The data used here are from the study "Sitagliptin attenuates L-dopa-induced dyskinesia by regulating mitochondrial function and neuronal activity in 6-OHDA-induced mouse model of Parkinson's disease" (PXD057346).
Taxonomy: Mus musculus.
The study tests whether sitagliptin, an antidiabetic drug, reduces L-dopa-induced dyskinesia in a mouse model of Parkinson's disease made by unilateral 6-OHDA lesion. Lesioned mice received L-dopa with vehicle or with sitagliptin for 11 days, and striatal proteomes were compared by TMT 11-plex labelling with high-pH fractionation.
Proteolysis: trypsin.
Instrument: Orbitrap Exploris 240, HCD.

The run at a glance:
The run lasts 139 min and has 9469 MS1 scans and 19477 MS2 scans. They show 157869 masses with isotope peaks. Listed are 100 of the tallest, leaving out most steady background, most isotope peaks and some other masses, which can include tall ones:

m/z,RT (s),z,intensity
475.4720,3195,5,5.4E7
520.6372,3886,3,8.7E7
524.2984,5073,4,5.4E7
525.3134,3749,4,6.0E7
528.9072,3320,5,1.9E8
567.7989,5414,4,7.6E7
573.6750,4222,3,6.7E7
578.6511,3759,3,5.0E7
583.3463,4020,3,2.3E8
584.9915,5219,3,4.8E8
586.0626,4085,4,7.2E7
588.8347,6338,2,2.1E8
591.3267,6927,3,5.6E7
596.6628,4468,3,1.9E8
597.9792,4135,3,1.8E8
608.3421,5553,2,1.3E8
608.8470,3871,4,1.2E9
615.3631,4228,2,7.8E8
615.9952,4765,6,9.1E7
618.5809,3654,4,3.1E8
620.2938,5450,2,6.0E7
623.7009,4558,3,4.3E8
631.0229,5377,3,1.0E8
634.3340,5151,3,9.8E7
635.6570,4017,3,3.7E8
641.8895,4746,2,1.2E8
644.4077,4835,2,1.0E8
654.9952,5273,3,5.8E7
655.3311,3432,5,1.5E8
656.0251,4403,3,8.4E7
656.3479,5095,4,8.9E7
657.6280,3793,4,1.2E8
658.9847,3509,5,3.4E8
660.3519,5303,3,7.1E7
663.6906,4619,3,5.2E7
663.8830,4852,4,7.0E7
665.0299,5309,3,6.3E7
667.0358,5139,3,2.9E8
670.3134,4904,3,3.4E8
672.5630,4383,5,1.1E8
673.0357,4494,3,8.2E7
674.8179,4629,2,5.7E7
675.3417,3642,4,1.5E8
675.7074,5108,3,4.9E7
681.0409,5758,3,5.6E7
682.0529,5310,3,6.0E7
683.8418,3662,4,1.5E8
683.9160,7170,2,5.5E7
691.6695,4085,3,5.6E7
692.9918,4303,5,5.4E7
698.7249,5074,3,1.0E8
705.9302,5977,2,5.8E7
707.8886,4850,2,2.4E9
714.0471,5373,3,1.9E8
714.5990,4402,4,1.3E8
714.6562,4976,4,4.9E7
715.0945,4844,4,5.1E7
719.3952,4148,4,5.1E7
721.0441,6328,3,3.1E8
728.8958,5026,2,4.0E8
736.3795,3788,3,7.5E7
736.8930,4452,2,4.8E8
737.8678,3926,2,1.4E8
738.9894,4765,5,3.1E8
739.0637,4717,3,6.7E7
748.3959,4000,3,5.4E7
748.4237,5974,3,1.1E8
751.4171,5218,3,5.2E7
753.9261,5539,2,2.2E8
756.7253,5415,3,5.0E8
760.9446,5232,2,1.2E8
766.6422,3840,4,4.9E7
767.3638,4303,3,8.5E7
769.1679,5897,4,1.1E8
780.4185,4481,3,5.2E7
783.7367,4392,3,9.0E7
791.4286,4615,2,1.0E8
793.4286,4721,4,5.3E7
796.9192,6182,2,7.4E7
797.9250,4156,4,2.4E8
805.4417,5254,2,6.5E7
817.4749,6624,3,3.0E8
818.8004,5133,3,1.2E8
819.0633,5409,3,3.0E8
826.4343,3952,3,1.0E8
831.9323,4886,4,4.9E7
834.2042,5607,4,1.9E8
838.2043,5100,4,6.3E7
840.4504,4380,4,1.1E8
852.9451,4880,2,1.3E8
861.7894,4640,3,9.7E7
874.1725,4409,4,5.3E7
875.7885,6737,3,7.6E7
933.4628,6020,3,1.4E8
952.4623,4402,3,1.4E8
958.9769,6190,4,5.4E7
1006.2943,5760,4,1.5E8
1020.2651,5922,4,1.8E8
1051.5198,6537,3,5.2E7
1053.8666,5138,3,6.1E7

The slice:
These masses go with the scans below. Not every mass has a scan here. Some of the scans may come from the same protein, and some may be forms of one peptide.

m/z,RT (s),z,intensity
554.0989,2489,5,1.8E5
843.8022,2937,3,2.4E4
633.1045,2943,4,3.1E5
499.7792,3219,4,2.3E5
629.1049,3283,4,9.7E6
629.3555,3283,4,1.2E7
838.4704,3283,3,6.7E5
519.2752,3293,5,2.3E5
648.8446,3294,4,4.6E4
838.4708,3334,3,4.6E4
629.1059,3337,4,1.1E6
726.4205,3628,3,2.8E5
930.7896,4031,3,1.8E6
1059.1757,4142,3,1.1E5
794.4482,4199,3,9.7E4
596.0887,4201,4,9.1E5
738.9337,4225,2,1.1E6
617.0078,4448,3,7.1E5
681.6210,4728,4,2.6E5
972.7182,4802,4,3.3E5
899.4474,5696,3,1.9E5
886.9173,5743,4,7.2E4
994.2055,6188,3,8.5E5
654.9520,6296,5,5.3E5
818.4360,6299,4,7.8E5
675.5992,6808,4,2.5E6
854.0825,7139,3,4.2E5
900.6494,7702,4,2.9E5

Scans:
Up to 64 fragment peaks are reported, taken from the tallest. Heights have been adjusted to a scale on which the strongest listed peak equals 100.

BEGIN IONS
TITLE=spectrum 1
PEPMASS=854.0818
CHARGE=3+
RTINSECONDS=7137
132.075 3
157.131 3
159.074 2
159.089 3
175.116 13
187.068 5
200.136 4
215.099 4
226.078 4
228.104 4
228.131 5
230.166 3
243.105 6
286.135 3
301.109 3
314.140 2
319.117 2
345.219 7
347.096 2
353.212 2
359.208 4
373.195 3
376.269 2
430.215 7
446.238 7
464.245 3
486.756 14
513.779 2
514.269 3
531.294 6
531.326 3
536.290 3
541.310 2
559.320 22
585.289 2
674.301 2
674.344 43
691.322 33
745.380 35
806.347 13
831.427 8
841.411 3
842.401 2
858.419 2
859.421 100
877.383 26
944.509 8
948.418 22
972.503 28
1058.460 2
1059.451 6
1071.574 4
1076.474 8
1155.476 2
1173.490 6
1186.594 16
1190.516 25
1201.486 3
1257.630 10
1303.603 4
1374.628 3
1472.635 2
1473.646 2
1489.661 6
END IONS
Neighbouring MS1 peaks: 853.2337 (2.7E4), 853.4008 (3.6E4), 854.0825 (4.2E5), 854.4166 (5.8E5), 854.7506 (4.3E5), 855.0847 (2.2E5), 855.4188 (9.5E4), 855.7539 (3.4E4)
Peak identities: y1 at 175.116; y3 at 345.219; y4 at 531.294; y5 at 691.322; y6 at 806.347; y7 at 877.383; y8 at 948.418; y9 at 1076.474; y10 at 1190.516; y11 at 1303.603; y12 at 1374.628; y13 at 1489.661; b1 at 359.208; b2 at 446.238; b3 at 559.320; b4 at 674.344; b5 at 745.380; b6 at 859.421; b7 at 972.503; b8 at 1071.574; b9 at 1186.594; b10 at 1257.630; y4-NH3 at 514.269; y5-NH3 at 674.301; y9-H2O at 1058.460; y9-NH3 at 1059.451; y10-NH3 at 1173.490; y13-NH3 at 1472.635; b3-H2O at 541.310; b6-H2O at 841.411; b6-NH3 at 842.401; a3 at 531.326; a6 at 831.427; a7 at 944.509; internal N[Deamidated]A-CO at 159.074; internal N[Deamidated]A at 187.068; internal NI-CO at 200.136; internal VD at 215.099; internal NI at 228.131; internal NQ at 243.105; internal VDA at 286.135; internal N[Deamidated]AN at 301.109; internal NQA at 314.140; internal ADC[Carbamidomethyl] at 347.096; Imm-W at 159.089; intact tag at 230.166; y13-NH3 M+1 at 1473.646
Ranked matches:
1. [TMT6plex]-ESLN[Deamidated]ANIVDAINQAADC[Carbamidomethyl]WGIR	0.99

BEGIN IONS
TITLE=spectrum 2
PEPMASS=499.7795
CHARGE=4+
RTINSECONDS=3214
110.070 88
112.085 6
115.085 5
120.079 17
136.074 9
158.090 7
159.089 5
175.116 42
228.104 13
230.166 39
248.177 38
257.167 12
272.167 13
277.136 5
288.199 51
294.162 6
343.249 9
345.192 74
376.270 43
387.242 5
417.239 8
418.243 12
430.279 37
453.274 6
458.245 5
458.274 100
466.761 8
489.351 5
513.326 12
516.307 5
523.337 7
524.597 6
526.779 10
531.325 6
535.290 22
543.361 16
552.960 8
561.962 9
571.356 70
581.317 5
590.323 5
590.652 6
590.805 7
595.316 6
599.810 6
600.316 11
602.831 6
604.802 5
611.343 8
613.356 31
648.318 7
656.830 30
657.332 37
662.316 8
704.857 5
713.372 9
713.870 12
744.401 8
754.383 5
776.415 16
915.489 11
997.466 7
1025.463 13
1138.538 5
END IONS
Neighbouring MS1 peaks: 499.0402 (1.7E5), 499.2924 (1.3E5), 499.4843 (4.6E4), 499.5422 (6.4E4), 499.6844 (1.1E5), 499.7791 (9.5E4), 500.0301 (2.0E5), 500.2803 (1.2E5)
Peak identities: y1 at 175.116; y2 at 288.199; y3 at 417.239; y4 at 516.307; y5 at 613.356; y6 at 776.415; y7^2 at 466.761; y8^2 at 535.290; y9^2 at 599.810; y10^2 at 656.830; y11^2 at 713.372; b1 at 345.192; b2 at 458.274; b3 at 571.356; y1-NH3 at 158.090; y7-NH3 at 915.489; y7-NH3^2 at 458.245; y8-NH3^2 at 526.779; y9-H2O^2 at 590.805; y10-NH3^2 at 648.318; y11-NH3^2 at 704.857; a2 at 430.279; a3 at 543.361; internal HR at 294.162; Imm-H at 110.070; Imm-R-NH3 at 112.085; Imm-Y at 136.074; intact tag at 230.166; y10^2 M+1 at 657.332; y11^2 M+1 at 713.870
Ranked matches:
1. [TMT6plex]-DLLINEHRYPVEIR	0.99

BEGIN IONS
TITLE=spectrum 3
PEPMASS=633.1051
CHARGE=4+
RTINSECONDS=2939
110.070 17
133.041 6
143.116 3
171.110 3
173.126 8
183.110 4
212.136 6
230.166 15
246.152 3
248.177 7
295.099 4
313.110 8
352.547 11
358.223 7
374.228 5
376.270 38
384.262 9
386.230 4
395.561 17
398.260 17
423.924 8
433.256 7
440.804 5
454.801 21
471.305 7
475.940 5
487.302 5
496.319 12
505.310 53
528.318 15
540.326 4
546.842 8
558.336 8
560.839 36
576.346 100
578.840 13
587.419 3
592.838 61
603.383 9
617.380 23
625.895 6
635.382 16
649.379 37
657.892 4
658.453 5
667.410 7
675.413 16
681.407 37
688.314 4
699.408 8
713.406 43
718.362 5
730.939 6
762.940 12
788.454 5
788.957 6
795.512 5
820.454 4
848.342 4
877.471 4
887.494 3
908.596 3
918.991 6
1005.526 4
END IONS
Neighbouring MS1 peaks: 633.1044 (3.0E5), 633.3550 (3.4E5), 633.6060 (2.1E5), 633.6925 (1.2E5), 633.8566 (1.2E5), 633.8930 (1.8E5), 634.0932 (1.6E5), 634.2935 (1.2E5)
Peak identities: y1 at 376.270; y2 at 505.310; y3 at 576.346; y4 at 675.413; y8 at 1005.526; b1 at 587.419; b2 at 658.453; b3 at 795.512; b3^2 at 398.260; b4 at 908.596; b4^2 at 454.801; b5^2 at 528.318; b5^3 at 352.547; b6^2 at 592.838; b6^3 at 395.561; b7^2 at 649.379; b7^3 at 433.256; b8^2 at 713.406; b8^3 at 475.940; b9^2 at 762.940; b10^2 at 820.454; b12^2 at 877.471; y2-H2O at 487.302; y3-H2O at 558.336; b13-H2O^2 at 918.991; internal VA-CO at 143.116; internal VA at 171.110; Imm-H at 110.070; intact tag at 230.166
Ranked matches:
1. [TMT6plex]-K[TMT6plex]AHLM[Oxidation]EIQVN[Deamidated]GGTVAEK[TMT6plex]	0.98

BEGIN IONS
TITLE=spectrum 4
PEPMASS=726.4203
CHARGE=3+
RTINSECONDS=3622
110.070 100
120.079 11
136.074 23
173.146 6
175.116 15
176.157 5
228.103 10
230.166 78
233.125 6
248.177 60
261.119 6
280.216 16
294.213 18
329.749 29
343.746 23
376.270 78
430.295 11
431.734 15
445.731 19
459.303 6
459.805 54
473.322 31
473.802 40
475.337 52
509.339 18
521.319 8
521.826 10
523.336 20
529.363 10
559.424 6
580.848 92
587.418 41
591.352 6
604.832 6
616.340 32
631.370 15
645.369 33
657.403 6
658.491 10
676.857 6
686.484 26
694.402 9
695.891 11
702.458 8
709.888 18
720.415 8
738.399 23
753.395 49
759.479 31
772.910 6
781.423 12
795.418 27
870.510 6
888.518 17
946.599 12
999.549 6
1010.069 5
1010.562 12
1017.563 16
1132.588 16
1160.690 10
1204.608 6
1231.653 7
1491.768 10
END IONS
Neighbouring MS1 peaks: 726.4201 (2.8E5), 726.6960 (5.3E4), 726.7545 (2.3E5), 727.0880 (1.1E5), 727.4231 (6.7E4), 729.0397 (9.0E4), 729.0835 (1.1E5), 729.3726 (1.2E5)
Peak identities: y1 at 376.270; y2 at 475.337; y4 at 702.458; y5 at 759.479; y6 at 888.518; y7 at 1017.563; y8 at 1132.588; y9 at 1231.653; y11 at 1491.768; b1 at 587.418; b1^2 at 294.213; b2 at 686.484; b2^2 at 343.746; b4 at 946.599; b4^2 at 473.802; b5^2 at 523.336; b6 at 1160.690; b6^2 at 580.848; b7^2 at 645.369; b8^2 at 709.888; b9^2 at 738.399; b10^2 at 795.418; y6-H2O at 870.510; y7-H2O at 999.549; a1 at 559.424; a2 at 658.491; p-H2O^3 at 720.415; internal PY-CO at 233.125; internal PY at 261.119; Imm-Y at 136.074; intact tag at 230.166
Ranked matches:
1. [TMT6plex]-K[TMT6plex]VPYVDEEGNLVK[TMT6plex]	0.99

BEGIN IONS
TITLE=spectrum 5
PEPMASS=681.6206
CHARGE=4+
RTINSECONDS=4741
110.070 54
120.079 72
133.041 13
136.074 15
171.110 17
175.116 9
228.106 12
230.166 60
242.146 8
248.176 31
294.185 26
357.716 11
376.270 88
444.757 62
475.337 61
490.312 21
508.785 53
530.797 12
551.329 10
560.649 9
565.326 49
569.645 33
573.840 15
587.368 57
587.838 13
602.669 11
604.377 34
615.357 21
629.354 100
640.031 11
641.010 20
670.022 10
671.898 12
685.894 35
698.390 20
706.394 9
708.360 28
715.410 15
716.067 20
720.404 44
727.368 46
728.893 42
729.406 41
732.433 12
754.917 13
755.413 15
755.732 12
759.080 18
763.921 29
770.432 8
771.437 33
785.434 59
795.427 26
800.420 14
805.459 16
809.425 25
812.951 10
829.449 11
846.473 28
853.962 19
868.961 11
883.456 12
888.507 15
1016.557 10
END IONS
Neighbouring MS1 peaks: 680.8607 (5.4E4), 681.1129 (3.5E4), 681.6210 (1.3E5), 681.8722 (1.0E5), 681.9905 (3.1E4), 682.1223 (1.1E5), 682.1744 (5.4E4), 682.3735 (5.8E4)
Peak identities: y1 at 376.270; y2 at 475.337; y3 at 604.377; y4 at 732.433; y5 at 846.473; b4 at 888.507; b4^2 at 444.757; b5 at 1016.557; b5^2 at 508.785; b6^2 at 565.326; b7^2 at 629.354; b8^2 at 685.894; b9^2 at 729.406; b10^2 at 809.425; y4-NH3 at 715.410; y4-H2O^2 at 357.716; y5-NH3 at 829.449; b9-H2O^2 at 720.404; b10-H2O^2 at 800.420; internal QL at 242.146; Imm-F at 120.079; Imm-C(cam) at 133.041; intact tag at 230.166
Ranked matches:
1. [TMT6plex]-GK[TMT6plex]EN[Deamidated]QLQLSC[Carbamidomethyl]FINQEVK[TMT6plex]	0.95

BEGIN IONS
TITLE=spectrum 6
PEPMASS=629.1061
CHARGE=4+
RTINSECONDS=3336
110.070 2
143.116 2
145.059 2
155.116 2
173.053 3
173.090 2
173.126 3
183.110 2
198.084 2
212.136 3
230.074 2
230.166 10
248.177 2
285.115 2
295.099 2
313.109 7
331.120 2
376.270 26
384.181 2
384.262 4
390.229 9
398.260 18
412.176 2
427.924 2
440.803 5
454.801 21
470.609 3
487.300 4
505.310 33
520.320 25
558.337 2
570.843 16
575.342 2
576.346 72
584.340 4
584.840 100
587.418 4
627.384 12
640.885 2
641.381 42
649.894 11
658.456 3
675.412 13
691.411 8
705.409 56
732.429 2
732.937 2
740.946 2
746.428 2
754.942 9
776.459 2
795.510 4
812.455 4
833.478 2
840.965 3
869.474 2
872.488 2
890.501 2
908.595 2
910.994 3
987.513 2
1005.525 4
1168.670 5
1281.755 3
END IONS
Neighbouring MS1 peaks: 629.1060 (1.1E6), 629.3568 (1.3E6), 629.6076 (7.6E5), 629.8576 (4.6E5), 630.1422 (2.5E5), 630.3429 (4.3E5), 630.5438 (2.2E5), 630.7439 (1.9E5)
Relative to scan 3, the neutral mass is about 16.00 Da lighter. Recurring here: scan 3's b3^2, b4, b4^2, y1, y2, y3, y4 and y8. Shifted by that mass, divided by the ion's charge: that scan's b5^2 to 520.320, b6^2 to 584.840, b6^3 to 390.229, b7^2 to 641.381, b7^3 to 427.924.
Peak identities: y1 at 376.270; y2 at 505.310; y3 at 576.346; y4 at 675.412; y5 at 776.459; y6 at 833.478; y7 at 890.501; y8 at 1005.525; b1 at 587.418; b2 at 658.456; b3 at 795.510; b3^2 at 398.260; b4 at 908.595; b4^2 at 454.801; b5^2 at 520.320; b6 at 1168.670; b6^2 at 584.840; b6^3 at 390.229; b7 at 1281.755; b7^2 at 641.381; b7^3 at 427.924; b8^2 at 705.409; b8^3 at 470.609; b9^2 at 754.942; b10^2 at 812.455; b11^2 at 840.965; b12^2 at 869.474; y2-H2O at 487.300; y3-H2O at 558.337; y7-H2O at 872.488; y8-H2O at 987.513; b9-NH3^2 at 746.428; b13-H2O^2 at 910.994; internal N[Deamidated]G-CO at 145.059; internal N[Deamidated]G at 173.053; internal N[Deamidated]GG at 230.074; internal N[Deamidated]GGT at 331.120; Imm-H at 110.070; intact tag at 230.166
Ranked matches:
1. [TMT6plex]-K[TMT6plex]AHLMEIQVN[Deamidated]GGTVAEK[TMT6plex]	0.99

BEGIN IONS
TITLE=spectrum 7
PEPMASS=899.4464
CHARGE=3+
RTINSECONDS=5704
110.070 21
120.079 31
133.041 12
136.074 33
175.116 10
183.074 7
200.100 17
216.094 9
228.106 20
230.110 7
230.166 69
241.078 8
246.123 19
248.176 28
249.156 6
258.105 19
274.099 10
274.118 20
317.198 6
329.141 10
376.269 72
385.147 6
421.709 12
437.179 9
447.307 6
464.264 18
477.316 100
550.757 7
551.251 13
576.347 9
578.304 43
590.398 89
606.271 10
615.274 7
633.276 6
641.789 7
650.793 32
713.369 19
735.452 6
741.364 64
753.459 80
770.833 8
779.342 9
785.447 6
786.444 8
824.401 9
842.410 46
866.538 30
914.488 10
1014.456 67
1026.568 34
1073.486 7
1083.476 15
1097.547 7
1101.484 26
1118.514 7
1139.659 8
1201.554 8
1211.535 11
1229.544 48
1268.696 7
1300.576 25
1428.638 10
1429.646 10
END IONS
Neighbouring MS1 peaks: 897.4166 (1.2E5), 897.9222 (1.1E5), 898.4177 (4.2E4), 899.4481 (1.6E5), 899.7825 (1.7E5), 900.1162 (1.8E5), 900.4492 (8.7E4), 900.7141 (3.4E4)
Peak identities: y1 at 376.269; y2 at 477.316; y3 at 590.398; y4 at 753.459; y5 at 866.538; y6 at 1026.568; y7 at 1139.659; y8 at 1268.696; b1 at 317.198; b2 at 464.264; b3 at 578.304; b4 at 741.364; b5 at 842.410; b7 at 1014.456; b8 at 1101.484; b9 at 1229.544; b10 at 1300.576; b11 at 1428.638; y4-H2O at 735.452; b5-H2O at 824.401; b8-H2O at 1083.476; b9-H2O at 1211.535; a4 at 713.369; a8 at 1073.486; a9 at 1201.554; internal QA at 200.100; internal SQ at 216.094; internal QE-CO at 230.110; internal LC[Carbamidomethyl]-CO at 246.123; internal QE at 258.105; internal TGD at 274.099; internal LC[Carbamidomethyl] at 274.118; internal AQE at 329.141; internal C[Carbamidomethyl]LY at 437.179; Imm-F at 120.079; Imm-C(cam) at 133.041; Imm-Y at 136.074; intact tag at 230.166; b11 M+1 at 1429.646
Ranked matches:
1. [TMT6plex]-SFNYTGDSQAQELC[Carbamidomethyl]LYLTK[TMT6plex]	0.99

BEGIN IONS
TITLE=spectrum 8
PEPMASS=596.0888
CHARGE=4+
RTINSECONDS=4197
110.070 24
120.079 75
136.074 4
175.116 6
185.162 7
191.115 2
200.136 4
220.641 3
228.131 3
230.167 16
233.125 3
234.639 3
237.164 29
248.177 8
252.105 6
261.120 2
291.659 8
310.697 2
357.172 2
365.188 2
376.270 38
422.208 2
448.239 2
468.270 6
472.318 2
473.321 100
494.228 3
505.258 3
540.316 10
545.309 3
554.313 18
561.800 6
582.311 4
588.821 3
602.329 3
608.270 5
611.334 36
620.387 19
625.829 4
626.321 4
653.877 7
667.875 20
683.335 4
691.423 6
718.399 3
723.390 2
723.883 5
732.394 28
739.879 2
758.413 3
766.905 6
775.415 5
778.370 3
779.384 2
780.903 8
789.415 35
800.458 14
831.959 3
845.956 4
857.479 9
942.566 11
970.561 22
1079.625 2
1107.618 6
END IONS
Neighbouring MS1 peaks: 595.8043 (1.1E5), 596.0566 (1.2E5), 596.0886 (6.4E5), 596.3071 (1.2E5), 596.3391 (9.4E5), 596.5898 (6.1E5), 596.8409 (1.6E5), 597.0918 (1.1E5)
Peak identities: y1 at 376.270; y2 at 473.321; y2^2 at 237.164; y3 at 620.387; y3^2 at 310.697; y4 at 691.423; b5 at 800.458; b6 at 857.479; b7 at 970.561; b8 at 1107.618; b8^2 at 554.313; b9^2 at 611.334; b10^2 at 667.875; b11^2 at 732.394; b12^2 at 789.415; b13^2 at 845.956; b8-H2O^2 at 545.309; b9-H2O^2 at 602.329; b11-H2O^2 at 723.390; b11-NH3^2 at 723.883; b12-NH3^2 at 780.903; a2 at 185.162; a7 at 942.566; a8 at 1079.625; internal NL-CO at 200.136; internal NL at 228.131; internal HN at 252.105; internal NLE at 357.172; internal IHN at 365.188; internal GIHN at 422.208; internal HNLE at 494.228; Imm-H at 110.070; Imm-F at 120.079; intact tag at 230.167
Ranked matches:
1. VIDK[TMT6plex]DGIHNLENIAFPK[TMT6plex]	0.99

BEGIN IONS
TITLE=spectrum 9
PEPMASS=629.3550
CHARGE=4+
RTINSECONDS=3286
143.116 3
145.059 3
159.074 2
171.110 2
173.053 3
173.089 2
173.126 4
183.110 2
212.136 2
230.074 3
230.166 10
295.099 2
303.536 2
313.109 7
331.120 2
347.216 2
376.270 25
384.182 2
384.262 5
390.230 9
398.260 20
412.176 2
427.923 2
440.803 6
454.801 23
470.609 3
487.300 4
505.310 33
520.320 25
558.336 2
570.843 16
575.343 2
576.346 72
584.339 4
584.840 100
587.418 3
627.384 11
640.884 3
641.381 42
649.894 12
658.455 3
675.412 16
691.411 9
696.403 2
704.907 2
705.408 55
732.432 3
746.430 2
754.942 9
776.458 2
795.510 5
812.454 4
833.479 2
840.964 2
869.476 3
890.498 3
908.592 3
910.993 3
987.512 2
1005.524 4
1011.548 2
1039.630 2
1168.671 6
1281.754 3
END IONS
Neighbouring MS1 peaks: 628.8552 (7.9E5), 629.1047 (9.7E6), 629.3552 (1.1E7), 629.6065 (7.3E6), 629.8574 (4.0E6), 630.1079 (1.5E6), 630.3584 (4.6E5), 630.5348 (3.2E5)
Peak identities: y1 at 376.270; y2 at 505.310; y3 at 576.346; y4 at 675.412; y5 at 776.458; y6 at 833.479; y7 at 890.498; y8 at 1005.524; b1 at 587.418; b2 at 658.455; b3 at 795.510; b3^2 at 398.260; b4 at 908.592; b4^2 at 454.801; b4^3 at 303.536; b5 at 1039.630; b5^2 at 520.320; b5^3 at 347.216; b6 at 1168.671; b6^2 at 584.840; b6^3 at 390.230; b7 at 1281.754; b7^2 at 641.381; b7^3 at 427.923; b8^2 at 705.408; b8^3 at 470.609; b9^2 at 754.942; b10^2 at 812.454; b11^2 at 840.964; b12^2 at 869.476; y2-H2O at 487.300; y3-H2O at 558.336; y8-H2O at 987.512; b8-H2O^2 at 696.403; b9-NH3^2 at 746.430; b13-H2O^2 at 910.993; internal VA-CO at 143.116; internal N[Deamidated]G-CO at 145.059; internal GT at 159.074; internal VA at 171.110; internal N[Deamidated]G at 173.053; internal N[Deamidated]GG at 230.074; internal N[Deamidated]GGT at 331.120; intact tag at 230.166
Ranked matches:
1. [TMT6plex]-K[TMT6plex]AHLMEIQVN[Deamidated]GGTVAEK[TMT6plex] as its M+1 isotope	0.90

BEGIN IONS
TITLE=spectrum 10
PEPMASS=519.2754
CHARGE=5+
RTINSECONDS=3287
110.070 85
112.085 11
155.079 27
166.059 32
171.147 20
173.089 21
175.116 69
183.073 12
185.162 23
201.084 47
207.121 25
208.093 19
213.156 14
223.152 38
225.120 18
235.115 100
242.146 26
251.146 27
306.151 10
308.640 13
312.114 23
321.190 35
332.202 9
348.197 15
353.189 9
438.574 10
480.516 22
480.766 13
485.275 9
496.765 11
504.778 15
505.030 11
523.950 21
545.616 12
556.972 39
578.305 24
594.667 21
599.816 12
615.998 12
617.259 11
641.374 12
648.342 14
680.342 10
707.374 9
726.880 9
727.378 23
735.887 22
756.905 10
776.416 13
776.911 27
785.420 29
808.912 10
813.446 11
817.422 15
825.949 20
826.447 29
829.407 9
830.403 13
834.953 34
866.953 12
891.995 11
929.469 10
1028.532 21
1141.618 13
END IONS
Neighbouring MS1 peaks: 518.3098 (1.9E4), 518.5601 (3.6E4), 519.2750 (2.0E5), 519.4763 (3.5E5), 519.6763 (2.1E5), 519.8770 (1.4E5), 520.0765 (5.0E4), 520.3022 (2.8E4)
Peak identities: y1 at 175.116; y5^2 at 353.189; y14^2 at 817.422; y15^2 at 866.953; y15^3 at 578.305; y16^3 at 615.998; b2 at 242.146; b16^2 at 813.446; y5-CH4SO at 641.374; y5-CH4SO^2 at 321.190; y11-NH3^2 at 680.342; y14-CH4SO^2 at 785.420; y14-NH3^2 at 808.912; y15-CH4SO^2 at 834.953; b2-NH3 at 225.120; b13-H2O^2 at 648.342; internal APH at 306.151; internal PHI at 348.197; Imm-H at 110.070; Imm-R-NH3 at 112.085
Ranked matches:
1. LQAEAPHIVVGTPGRVFDM[Oxidation]LNRR	0.85

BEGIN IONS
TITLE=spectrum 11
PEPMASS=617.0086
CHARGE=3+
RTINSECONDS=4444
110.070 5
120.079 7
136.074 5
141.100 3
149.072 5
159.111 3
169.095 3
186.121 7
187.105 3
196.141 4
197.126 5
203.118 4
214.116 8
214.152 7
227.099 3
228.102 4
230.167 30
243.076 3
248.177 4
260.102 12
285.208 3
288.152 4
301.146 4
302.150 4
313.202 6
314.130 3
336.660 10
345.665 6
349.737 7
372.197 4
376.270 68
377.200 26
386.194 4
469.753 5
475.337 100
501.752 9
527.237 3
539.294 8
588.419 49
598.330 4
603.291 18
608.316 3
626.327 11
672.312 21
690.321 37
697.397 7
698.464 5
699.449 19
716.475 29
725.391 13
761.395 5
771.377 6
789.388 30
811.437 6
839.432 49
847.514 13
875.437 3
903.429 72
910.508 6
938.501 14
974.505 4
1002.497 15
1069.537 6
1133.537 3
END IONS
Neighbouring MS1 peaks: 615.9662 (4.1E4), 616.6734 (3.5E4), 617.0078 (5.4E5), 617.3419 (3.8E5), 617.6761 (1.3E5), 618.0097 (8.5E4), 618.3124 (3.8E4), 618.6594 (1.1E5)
Peak identities: y1 at 376.270; y2 at 475.337; y3 at 588.419; y4 at 716.475; y5 at 847.514; b1 at 377.200; b3 at 603.291; b4 at 690.321; b5 at 789.388; b6 at 903.429; b7 at 1002.497; b8 at 1133.537; y4-H2O at 698.464; y4-NH3 at 699.449; b3-CH4SO at 539.294; b4-CH4SO at 626.327; b4-H2O at 672.312; b5-CH4SO at 725.391; b5-H2O at 771.377; b6-CH4SO at 839.432; b7-CH4SO at 938.501; b8-CH4SO at 1069.537; a5 at 761.395; a6 at 875.437; a7 at 974.505; internal SV-CO at 159.111; internal SV-H2O at 169.095; internal VN-CO at 186.121; internal SV at 187.105; internal VN at 214.116; internal PE at 227.099; internal MQ at 260.102; internal SVN at 301.146; internal PES at 314.130; internal PESVN at 527.237; intact tag at 230.167
Ranked matches:
1. [TMT6plex]-M[Oxidation]PESVNVMQIVK[TMT6plex]	0.99

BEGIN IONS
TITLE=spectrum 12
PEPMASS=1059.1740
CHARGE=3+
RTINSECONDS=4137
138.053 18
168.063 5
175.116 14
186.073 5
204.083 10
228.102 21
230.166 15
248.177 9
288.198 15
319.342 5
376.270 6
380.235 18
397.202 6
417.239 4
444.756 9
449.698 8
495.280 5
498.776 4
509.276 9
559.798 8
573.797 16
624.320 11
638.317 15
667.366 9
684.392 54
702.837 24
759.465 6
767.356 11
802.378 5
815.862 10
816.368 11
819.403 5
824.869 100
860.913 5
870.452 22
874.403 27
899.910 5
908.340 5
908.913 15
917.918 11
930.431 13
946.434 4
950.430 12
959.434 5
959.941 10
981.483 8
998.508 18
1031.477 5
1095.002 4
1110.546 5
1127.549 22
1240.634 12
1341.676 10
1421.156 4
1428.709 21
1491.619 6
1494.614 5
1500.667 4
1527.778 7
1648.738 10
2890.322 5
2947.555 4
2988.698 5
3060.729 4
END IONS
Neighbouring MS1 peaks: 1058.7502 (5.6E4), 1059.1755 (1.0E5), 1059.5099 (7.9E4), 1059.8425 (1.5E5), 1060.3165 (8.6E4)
Peak identities: y1 at 175.116; y2 at 288.198; y3 at 417.239; y6 at 684.392; y8 at 870.452; y9 at 998.508; y10 at 1127.549; y11 at 1240.634; y12 at 1341.676; y13 at 1428.709; y14 at 1527.778; b3 at 759.465; b3^2 at 380.235; b4^2 at 444.756; b5^2 at 509.276; b6^2 at 573.797; b7^2 at 638.317; b8^2 at 702.837; b9^2 at 767.356; b10 at 1648.738; b10^2 at 824.869; b11^2 at 874.403; b12^2 at 917.918; y6-NH3 at 667.366; y9-NH3 at 981.483; b10-H2O^2 at 815.862; b12-H2O^2 at 908.913; b13-H2O^2 at 959.434; internal EPGL at 397.202; intact tag at 230.166; b10-H2O^2 M+1 at 816.368; b13-H2O^2 M+1 at 959.941
Ranked matches:
1. [TMT6plex]-GK[TMT6plex]DEEEEEEDVSTLEQGEPGLELR	0.99

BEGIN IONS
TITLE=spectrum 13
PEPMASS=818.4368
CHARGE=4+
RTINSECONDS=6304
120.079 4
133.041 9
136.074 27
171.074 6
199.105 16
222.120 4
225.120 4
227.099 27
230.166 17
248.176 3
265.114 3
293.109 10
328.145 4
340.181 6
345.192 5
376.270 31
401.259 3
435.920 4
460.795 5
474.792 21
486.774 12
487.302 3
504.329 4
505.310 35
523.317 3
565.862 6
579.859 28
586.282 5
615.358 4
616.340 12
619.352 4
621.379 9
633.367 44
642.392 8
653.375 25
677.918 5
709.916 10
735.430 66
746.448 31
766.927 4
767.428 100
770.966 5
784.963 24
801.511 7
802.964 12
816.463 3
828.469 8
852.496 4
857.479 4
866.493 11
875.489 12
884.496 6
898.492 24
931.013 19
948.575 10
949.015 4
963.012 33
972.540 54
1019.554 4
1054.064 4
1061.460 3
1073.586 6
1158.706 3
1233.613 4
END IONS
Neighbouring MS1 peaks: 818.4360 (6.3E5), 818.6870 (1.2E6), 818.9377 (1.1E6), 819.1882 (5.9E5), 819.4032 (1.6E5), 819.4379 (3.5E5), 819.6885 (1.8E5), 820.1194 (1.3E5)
Peak identities: y1 at 376.270; y2 at 505.310; y3 at 633.367; y4 at 746.448; y5 at 875.489; y6 at 972.540; y6^2 at 486.774; y7 at 1073.586; y8 at 1233.613; b1 at 345.192; b3 at 801.511; b3^2 at 401.259; b4 at 948.575; b4^2 at 474.792; b5^2 at 523.317; b6 at 1158.706; b6^2 at 579.859; b7^2 at 653.375; b8^2 at 709.916; b9^2 at 767.428; b11^2 at 898.492; b12^2 at 963.012; b13^2 at 1019.554; y2-H2O at 487.302; y3-H2O at 615.358; y3-NH3 at 616.340; y5-H2O at 857.479; internal TP at 199.105; internal PE at 227.099; internal YE-CO at 265.114; internal YE at 293.109; internal TPE at 328.145; internal PEL at 340.181; internal PLM[Oxidation]LD at 586.282; Imm-F at 120.079; Imm-C(cam) at 133.041; Imm-Y at 136.074; intact tag at 230.166
Ranked matches:
1. [TMT6plex]-DVK[TMT6plex]FPLM[Oxidation]LDVYELC[Carbamidomethyl]TPELQEK[TMT6plex]	0.99

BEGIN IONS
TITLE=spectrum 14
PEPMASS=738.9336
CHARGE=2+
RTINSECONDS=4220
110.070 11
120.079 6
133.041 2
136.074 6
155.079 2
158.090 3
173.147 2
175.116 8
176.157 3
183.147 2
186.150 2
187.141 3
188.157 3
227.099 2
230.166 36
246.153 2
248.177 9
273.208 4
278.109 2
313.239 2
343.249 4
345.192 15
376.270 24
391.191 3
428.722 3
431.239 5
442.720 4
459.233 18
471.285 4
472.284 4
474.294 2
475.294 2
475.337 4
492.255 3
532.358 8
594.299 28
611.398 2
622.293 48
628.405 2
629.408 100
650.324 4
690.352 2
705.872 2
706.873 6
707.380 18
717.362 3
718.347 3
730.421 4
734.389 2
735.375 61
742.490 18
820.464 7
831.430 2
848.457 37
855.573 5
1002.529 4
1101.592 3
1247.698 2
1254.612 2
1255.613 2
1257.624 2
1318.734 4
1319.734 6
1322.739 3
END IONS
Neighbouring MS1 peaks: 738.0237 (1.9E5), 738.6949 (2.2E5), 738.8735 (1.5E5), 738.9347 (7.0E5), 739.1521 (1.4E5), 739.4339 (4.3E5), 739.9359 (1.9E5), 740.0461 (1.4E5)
Peak identities: y1 at 376.270; y2 at 475.337; y3 at 532.358; y4 at 629.408; y5 at 742.490; y6 at 855.573; b1 at 345.192; b2 at 459.233; b3 at 622.293; b4 at 735.375; b5 at 848.457; b7 at 1002.529; b8 at 1101.592; y4-H2O at 611.398; b4-H2O at 717.362; b4-NH3 at 718.347; b5-NH3 at 831.430; a2 at 431.239; a3 at 594.299; a4 at 707.380; a5 at 820.464; p-NH3^2 at 730.421; internal PG at 155.079; internal NY at 278.109; internal NYL at 391.191; Imm-Y at 136.074; intact tag at 230.166
Ranked matches:
1. [TMT6plex]-DNYLLPGVK[TMT6plex]	0.99

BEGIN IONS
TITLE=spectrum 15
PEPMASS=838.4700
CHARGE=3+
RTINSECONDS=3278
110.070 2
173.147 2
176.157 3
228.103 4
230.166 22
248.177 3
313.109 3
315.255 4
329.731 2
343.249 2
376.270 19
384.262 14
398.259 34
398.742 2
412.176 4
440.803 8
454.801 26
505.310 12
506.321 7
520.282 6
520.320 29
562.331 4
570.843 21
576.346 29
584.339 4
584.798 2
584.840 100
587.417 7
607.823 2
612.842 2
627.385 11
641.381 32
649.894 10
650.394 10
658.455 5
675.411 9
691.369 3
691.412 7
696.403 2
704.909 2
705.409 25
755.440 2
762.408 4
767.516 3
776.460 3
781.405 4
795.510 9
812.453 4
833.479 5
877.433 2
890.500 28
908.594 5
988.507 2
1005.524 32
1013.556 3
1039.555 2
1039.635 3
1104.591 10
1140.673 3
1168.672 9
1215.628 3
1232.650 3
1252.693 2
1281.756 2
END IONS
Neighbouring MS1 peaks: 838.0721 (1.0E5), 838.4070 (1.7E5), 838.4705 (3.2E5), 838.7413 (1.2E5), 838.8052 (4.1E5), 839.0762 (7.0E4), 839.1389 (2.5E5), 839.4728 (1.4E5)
The same neutral mass as scan 6, at another charge. The peaks in common include that scan's y1, y2, y3, y4, y5, y6, y7 and y8.
Peak identities: y1 at 376.270; y2 at 505.310; y3 at 576.346; y4 at 675.411; y5 at 776.460; y6 at 833.479; y7 at 890.500; y8 at 1005.524; y9 at 1104.591; y10 at 1232.650; b1 at 587.417; b2 at 658.455; b2^2 at 329.731; b3 at 795.510; b3^2 at 398.259; b4 at 908.594; b4^2 at 454.801; b5 at 1039.635; b5^2 at 520.320; b6 at 1168.672; b6^2 at 584.840; b7 at 1281.756; b7^2 at 641.381; b8^2 at 705.409; b10^2 at 812.453; y8-NH3 at 988.507; y10-NH3 at 1215.628; y10-H2O^2 at 607.823; b8-H2O^2 at 696.403; a3 at 767.516; a6 at 1140.673; Imm-H at 110.070; intact tag at 230.166
Ranked matches:
1. [TMT6plex]-K[TMT6plex]AHLMEIQVN[Deamidated]GGTVAEK[TMT6plex]	0.99

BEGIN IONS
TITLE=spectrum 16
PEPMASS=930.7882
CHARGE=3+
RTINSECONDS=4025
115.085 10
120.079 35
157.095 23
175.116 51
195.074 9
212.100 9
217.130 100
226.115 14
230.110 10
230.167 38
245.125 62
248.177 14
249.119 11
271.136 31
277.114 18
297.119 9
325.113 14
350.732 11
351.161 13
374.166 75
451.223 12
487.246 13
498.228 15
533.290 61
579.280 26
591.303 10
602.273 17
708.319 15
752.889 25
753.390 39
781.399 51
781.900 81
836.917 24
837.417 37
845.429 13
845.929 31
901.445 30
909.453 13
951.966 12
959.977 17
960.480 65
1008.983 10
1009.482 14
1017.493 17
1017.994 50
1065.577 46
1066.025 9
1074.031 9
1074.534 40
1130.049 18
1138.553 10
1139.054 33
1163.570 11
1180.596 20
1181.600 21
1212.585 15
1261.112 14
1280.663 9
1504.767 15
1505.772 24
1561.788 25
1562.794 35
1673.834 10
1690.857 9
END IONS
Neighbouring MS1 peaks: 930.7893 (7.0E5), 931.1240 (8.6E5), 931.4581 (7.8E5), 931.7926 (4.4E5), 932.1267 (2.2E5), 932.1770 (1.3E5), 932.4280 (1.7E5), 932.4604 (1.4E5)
Peak identities: y1 at 175.116; y3 at 451.223; y3^2 at 226.115; y4 at 579.280; y5 at 708.319; y6 at 1065.577; y6^2 at 533.290; y7 at 1180.596; y10 at 1504.767; y10^2 at 752.889; y11 at 1561.788; y11^2 at 781.399; y12^2 at 845.429; y13^2 at 909.453; y14^2 at 959.977; y15^2 at 1017.493; y16^2 at 1074.031; y17^2 at 1138.553; b2 at 157.095; b3 at 271.136; y7-NH3 at 1163.570; y12-NH3^2 at 836.917; y15-NH3^2 at 1008.983; y17-NH3^2 at 1130.049; b4-NH3 at 351.161; b5-NH3 at 498.228; internal PFE at 374.166; internal PFEL at 487.246; internal PFELD at 602.273; Imm-F at 120.079; intact tag at 230.167; y10^2 M+1 at 753.390; y11^2 M+1 at 781.900; y12-NH3^2 M+1 at 837.417; y15-NH3^2 M+1 at 1009.482; y7 M+1 at 1181.600; y10 M+1 at 1505.772; y11 M+1 at 1562.794
Ranked matches:
1. VGNPFELDTQQGPQVDK[TMT6plex]EQFER	0.99

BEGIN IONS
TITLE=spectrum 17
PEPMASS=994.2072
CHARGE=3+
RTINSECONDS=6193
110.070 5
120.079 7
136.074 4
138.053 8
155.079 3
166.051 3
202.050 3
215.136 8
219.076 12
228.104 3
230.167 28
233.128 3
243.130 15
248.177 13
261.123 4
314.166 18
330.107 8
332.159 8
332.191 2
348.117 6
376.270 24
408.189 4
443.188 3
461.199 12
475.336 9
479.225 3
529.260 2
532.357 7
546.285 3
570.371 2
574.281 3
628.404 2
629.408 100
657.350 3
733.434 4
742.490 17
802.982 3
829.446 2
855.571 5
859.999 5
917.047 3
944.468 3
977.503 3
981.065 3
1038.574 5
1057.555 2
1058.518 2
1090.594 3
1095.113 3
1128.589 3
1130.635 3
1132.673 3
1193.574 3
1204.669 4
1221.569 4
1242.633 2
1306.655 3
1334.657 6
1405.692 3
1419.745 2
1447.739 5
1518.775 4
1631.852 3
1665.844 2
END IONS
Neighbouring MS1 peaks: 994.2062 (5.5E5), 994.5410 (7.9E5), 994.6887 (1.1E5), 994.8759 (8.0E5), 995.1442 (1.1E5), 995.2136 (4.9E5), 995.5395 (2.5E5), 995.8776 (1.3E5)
Against scan 14, this peptide measures about 1503.75 Da heavier. The peaks in common include scan 14's y1, y2, y3, y4, y5 and y6.
Peak identities: y1 at 376.270; y2 at 475.336; y3 at 532.357; y4 at 629.408; y5 at 742.490; y6 at 855.571; y8 at 1132.673; y10^2 at 802.982; y11^2 at 859.999; y13^2 at 981.065; y14^2 at 1038.574; y15^2 at 1095.113; y16^2 at 1130.635; b2 at 243.130; b3 at 314.166; b4 at 461.199; b5 at 574.281; b4-H2O at 443.188; b6-CH4SO at 657.350; a2 at 215.136; a5 at 546.285; internal PG at 155.079; internal AM[Oxidation] at 219.076; internal M[Oxidation]L-CO at 233.128; internal M[Oxidation]L at 261.123; internal EAM[Oxidation]-H2O at 330.107; internal AM[Oxidation]L at 332.159; internal LFA at 332.191; internal EAM[Oxidation] at 348.117; internal M[Oxidation]LF at 408.189; internal AM[Oxidation]LF at 479.225; Imm-F at 120.079; Imm-Y at 136.074; intact tag at 230.167
Ranked matches:
1. LEAM[Oxidation]LFAIDEINK[TMT6plex]DNYLLPGVK[TMT6plex]	0.99

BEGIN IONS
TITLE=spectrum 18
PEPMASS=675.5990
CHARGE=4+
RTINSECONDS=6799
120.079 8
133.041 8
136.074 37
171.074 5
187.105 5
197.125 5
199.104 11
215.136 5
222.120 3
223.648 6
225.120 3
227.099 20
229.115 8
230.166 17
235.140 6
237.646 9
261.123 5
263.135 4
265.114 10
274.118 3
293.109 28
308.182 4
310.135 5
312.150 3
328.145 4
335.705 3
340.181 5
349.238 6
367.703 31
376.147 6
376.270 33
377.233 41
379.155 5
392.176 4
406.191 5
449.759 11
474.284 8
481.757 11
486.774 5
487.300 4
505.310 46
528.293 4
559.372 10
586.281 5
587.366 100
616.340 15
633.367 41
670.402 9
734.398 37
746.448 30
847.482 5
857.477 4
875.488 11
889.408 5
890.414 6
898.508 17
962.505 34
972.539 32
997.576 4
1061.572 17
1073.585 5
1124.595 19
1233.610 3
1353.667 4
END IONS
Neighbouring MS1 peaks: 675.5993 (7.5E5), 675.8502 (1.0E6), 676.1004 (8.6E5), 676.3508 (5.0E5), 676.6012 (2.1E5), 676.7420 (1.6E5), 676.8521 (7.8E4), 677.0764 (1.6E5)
Compared with scan 13, the neutral mass is about 571.35 Da lighter. The peaks in common include scan 13's y2, y3, y4, y5, y6, y6^2, y7 and y8. Moved by the same mass: that scan's b4 to 377.233 (b1 here), b6 to 587.366 (b3 here).
Peak identities: y1 at 376.270; y2 at 505.310; y3 at 633.367; y4 at 746.448; y5 at 875.488; y6 at 972.539; y6^2 at 486.774; y7 at 1073.585; y8 at 1233.610; b1 at 377.233; b2 at 474.284; b3 at 587.366; b4 at 734.398; b5 at 847.482; b6 at 962.505; b7 at 1061.572; b9 at 1353.667; y2-H2O at 487.300; y3-NH3 at 616.340; y3-H2O^2 at 308.182; y5-H2O at 857.477; y7-H2O^2 at 528.293; b4-CH4SO at 670.402; b6-CH4SO at 898.508; b7-CH4SO at 997.576; a1 at 349.238; a3 at 559.372; internal TP at 199.104; internal PE at 227.099; internal LD at 229.115; internal VY-CO at 235.140; internal LM[Oxidation] at 261.123; internal VY at 263.135; internal YE-CO at 265.114; internal LC[Carbamidomethyl] at 274.118; internal YE at 293.109; internal TPE-H2O at 310.135; internal TPE at 328.145; internal PEL at 340.181; internal M[Oxidation]LD at 376.147; internal VYE at 392.176; internal YEL at 406.191; internal PLM[Oxidation]LD at 586.281; Imm-F at 120.079; Imm-C(cam) at 133.041; Imm-Y at 136.074; intact tag at 230.166
Ranked matches:
1. [TMT6plex]-FPLM[Oxidation]LDVYELC[Carbamidomethyl]TPELQEK[TMT6plex]	0.99

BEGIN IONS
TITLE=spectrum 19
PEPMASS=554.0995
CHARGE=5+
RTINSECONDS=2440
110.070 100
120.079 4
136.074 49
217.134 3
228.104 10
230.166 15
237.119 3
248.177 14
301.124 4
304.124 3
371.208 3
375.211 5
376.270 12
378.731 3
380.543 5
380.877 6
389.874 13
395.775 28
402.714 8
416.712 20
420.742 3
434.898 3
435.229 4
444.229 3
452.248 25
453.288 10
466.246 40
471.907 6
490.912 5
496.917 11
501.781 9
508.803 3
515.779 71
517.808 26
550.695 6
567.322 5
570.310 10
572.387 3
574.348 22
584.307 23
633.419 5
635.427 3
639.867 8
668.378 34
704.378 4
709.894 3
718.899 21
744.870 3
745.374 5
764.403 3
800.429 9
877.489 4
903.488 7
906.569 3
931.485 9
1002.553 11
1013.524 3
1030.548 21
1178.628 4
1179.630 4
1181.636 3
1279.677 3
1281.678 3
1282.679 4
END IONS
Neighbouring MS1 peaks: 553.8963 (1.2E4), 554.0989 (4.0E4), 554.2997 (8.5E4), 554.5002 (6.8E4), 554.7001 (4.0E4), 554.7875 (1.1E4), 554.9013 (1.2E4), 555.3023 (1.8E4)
Peak identities: y1 at 376.270; y3^2 at 395.775; y4^2 at 453.288; y5^2 at 517.808; y6^2 at 574.348; y7^2 at 639.867; y8^2 at 668.378; y9^2 at 718.899; y10^2 at 800.429; b5^2 at 416.712; b6 at 931.485; b6^2 at 466.246; b7 at 1030.548; b7^2 at 515.779; b8^2 at 584.307; b8^3 at 389.874; b9^3 at 444.229; b11^2 at 744.870; b11^3 at 496.917; y5-H2O^2 at 508.803; y9-H2O^2 at 709.894; b7-NH3 at 1013.524; a6 at 903.488; a7 at 1002.553; p-NH3^5 at 550.695; internal HY at 301.124; Imm-H at 110.070; Imm-Y at 136.074; intact tag at 230.166; b11^2 M+1 at 745.374
Ranked matches:
1. [TMT6plex]-RGQTC[Carbamidomethyl]VVHYTGMLEDGK[TMT6plex]K[TMT6plex]	0.99

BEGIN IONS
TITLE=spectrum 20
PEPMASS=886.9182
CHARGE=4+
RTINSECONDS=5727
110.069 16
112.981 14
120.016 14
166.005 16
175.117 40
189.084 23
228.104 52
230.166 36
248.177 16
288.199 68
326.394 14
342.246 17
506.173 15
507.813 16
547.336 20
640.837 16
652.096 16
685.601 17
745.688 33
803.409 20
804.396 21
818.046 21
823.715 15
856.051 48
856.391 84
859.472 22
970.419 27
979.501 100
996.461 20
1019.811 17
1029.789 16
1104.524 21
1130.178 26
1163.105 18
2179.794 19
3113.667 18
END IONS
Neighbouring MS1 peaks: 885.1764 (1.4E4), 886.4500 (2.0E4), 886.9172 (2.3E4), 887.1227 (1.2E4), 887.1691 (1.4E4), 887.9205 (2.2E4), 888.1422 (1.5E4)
Peak identities: -
Ranked matches: no peptide assigned

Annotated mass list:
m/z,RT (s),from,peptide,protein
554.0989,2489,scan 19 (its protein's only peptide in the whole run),[TMT6plex]-RGQTC[Carbamidomethyl]VVHYTGMLEDGK[TMT6plex]K[TMT6plex],Fkbp1a (rests on one peptide)
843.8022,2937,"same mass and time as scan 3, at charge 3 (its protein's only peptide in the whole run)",[TMT6plex]-K[TMT6plex]AHLM[Oxidation]EIQVN[Deamidated]GGTVAEK[TMT6plex],Rpl3 (rests on one peptide)
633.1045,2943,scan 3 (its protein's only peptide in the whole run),[TMT6plex]-K[TMT6plex]AHLM[Oxidation]EIQVN[Deamidated]GGTVAEK[TMT6plex],Rpl3 (rests on one peptide)
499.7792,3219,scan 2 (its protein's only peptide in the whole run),[TMT6plex]-DLLINEHRYPVEIR,Nt5dc3 (rests on one peptide)
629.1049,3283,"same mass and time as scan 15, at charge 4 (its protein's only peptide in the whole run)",[TMT6plex]-K[TMT6plex]AHLMEIQVN[Deamidated]GGTVAEK[TMT6plex],Rpl3 (rests on one peptide)
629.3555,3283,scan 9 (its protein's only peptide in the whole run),[TMT6plex]-K[TMT6plex]AHLMEIQVN[Deamidated]GGTVAEK[TMT6plex] as its M+1 isotope,Rpl3 (rests on one peptide)
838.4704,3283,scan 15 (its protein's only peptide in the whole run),[TMT6plex]-K[TMT6plex]AHLMEIQVN[Deamidated]GGTVAEK[TMT6plex],Rpl3 (rests on one peptide)
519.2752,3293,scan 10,LQAEAPHIVVGTPGRVFDM[Oxidation]LNRR,Eif4a2
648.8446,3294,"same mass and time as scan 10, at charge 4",LQAEAPHIVVGTPGRVFDM[Oxidation]LNRR,Eif4a2
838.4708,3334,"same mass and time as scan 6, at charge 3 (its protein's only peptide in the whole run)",[TMT6plex]-K[TMT6plex]AHLMEIQVN[Deamidated]GGTVAEK[TMT6plex],Rpl3 (rests on one peptide)
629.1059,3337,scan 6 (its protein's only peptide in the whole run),[TMT6plex]-K[TMT6plex]AHLMEIQVN[Deamidated]GGTVAEK[TMT6plex],Rpl3 (rests on one peptide)
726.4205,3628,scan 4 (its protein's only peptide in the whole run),[TMT6plex]-K[TMT6plex]VPYVDEEGNLVK[TMT6plex],Uap1l1 (rests on one peptide)
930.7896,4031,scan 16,VGNPFELDTQQGPQVDK[TMT6plex]EQFER,Aldh1b1
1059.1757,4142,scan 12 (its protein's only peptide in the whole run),[TMT6plex]-GK[TMT6plex]DEEEEEEDVSTLEQGEPGLELR,Hecw1 (rests on one peptide)
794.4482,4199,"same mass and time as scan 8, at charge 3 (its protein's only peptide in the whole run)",VIDK[TMT6plex]DGIHNLENIAFPK[TMT6plex],Psmb2 (rests on one peptide)
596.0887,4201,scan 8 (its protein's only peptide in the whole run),VIDK[TMT6plex]DGIHNLENIAFPK[TMT6plex],Psmb2 (rests on one peptide)
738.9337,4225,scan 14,[TMT6plex]-DNYLLPGVK[TMT6plex],Grm3
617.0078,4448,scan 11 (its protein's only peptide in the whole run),[TMT6plex]-M[Oxidation]PESVNVMQIVK[TMT6plex],Rptor (rests on one peptide)
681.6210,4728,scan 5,[TMT6plex]-GK[TMT6plex]EN[Deamidated]QLQLSC[Carbamidomethyl]FINQEVK[TMT6plex],Usp14
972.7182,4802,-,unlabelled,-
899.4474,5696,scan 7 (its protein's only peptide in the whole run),[TMT6plex]-SFNYTGDSQAQELC[Carbamidomethyl]LYLTK[TMT6plex],Tubgcp2 (rests on one peptide)
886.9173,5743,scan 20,unlabelled,-
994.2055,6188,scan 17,LEAM[Oxidation]LFAIDEINK[TMT6plex]DNYLLPGVK[TMT6plex],Grm3
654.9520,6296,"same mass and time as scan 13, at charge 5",[TMT6plex]-DVK[TMT6plex]FPLM[Oxidation]LDVYELC[Carbamidomethyl]TPELQEK[TMT6plex],Usp14
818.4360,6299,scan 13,[TMT6plex]-DVK[TMT6plex]FPLM[Oxidation]LDVYELC[Carbamidomethyl]TPELQEK[TMT6plex],Usp14
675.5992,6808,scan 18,[TMT6plex]-FPLM[Oxidation]LDVYELC[Carbamidomethyl]TPELQEK[TMT6plex],Usp14
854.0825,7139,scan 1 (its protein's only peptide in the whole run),[TMT6plex]-ESLN[Deamidated]ANIVDAINQAADC[Carbamidomethyl]WGIR,Stoml2 (rests on one peptide)
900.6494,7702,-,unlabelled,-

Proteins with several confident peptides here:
- Scans 5, 13 and 18: 3 peptides of Ubiquitin carboxyl-terminal hydrolase 14 (Usp14, Q9JMA1). These scans cover residues 268-284 and 346-366 of its 493 residues.
- Scans 14 and 17: 2 peptides of Metabotropic glutamate receptor 3 (Grm3, Q9QYS2). These scans cover residues 69-90 of its 879 residues.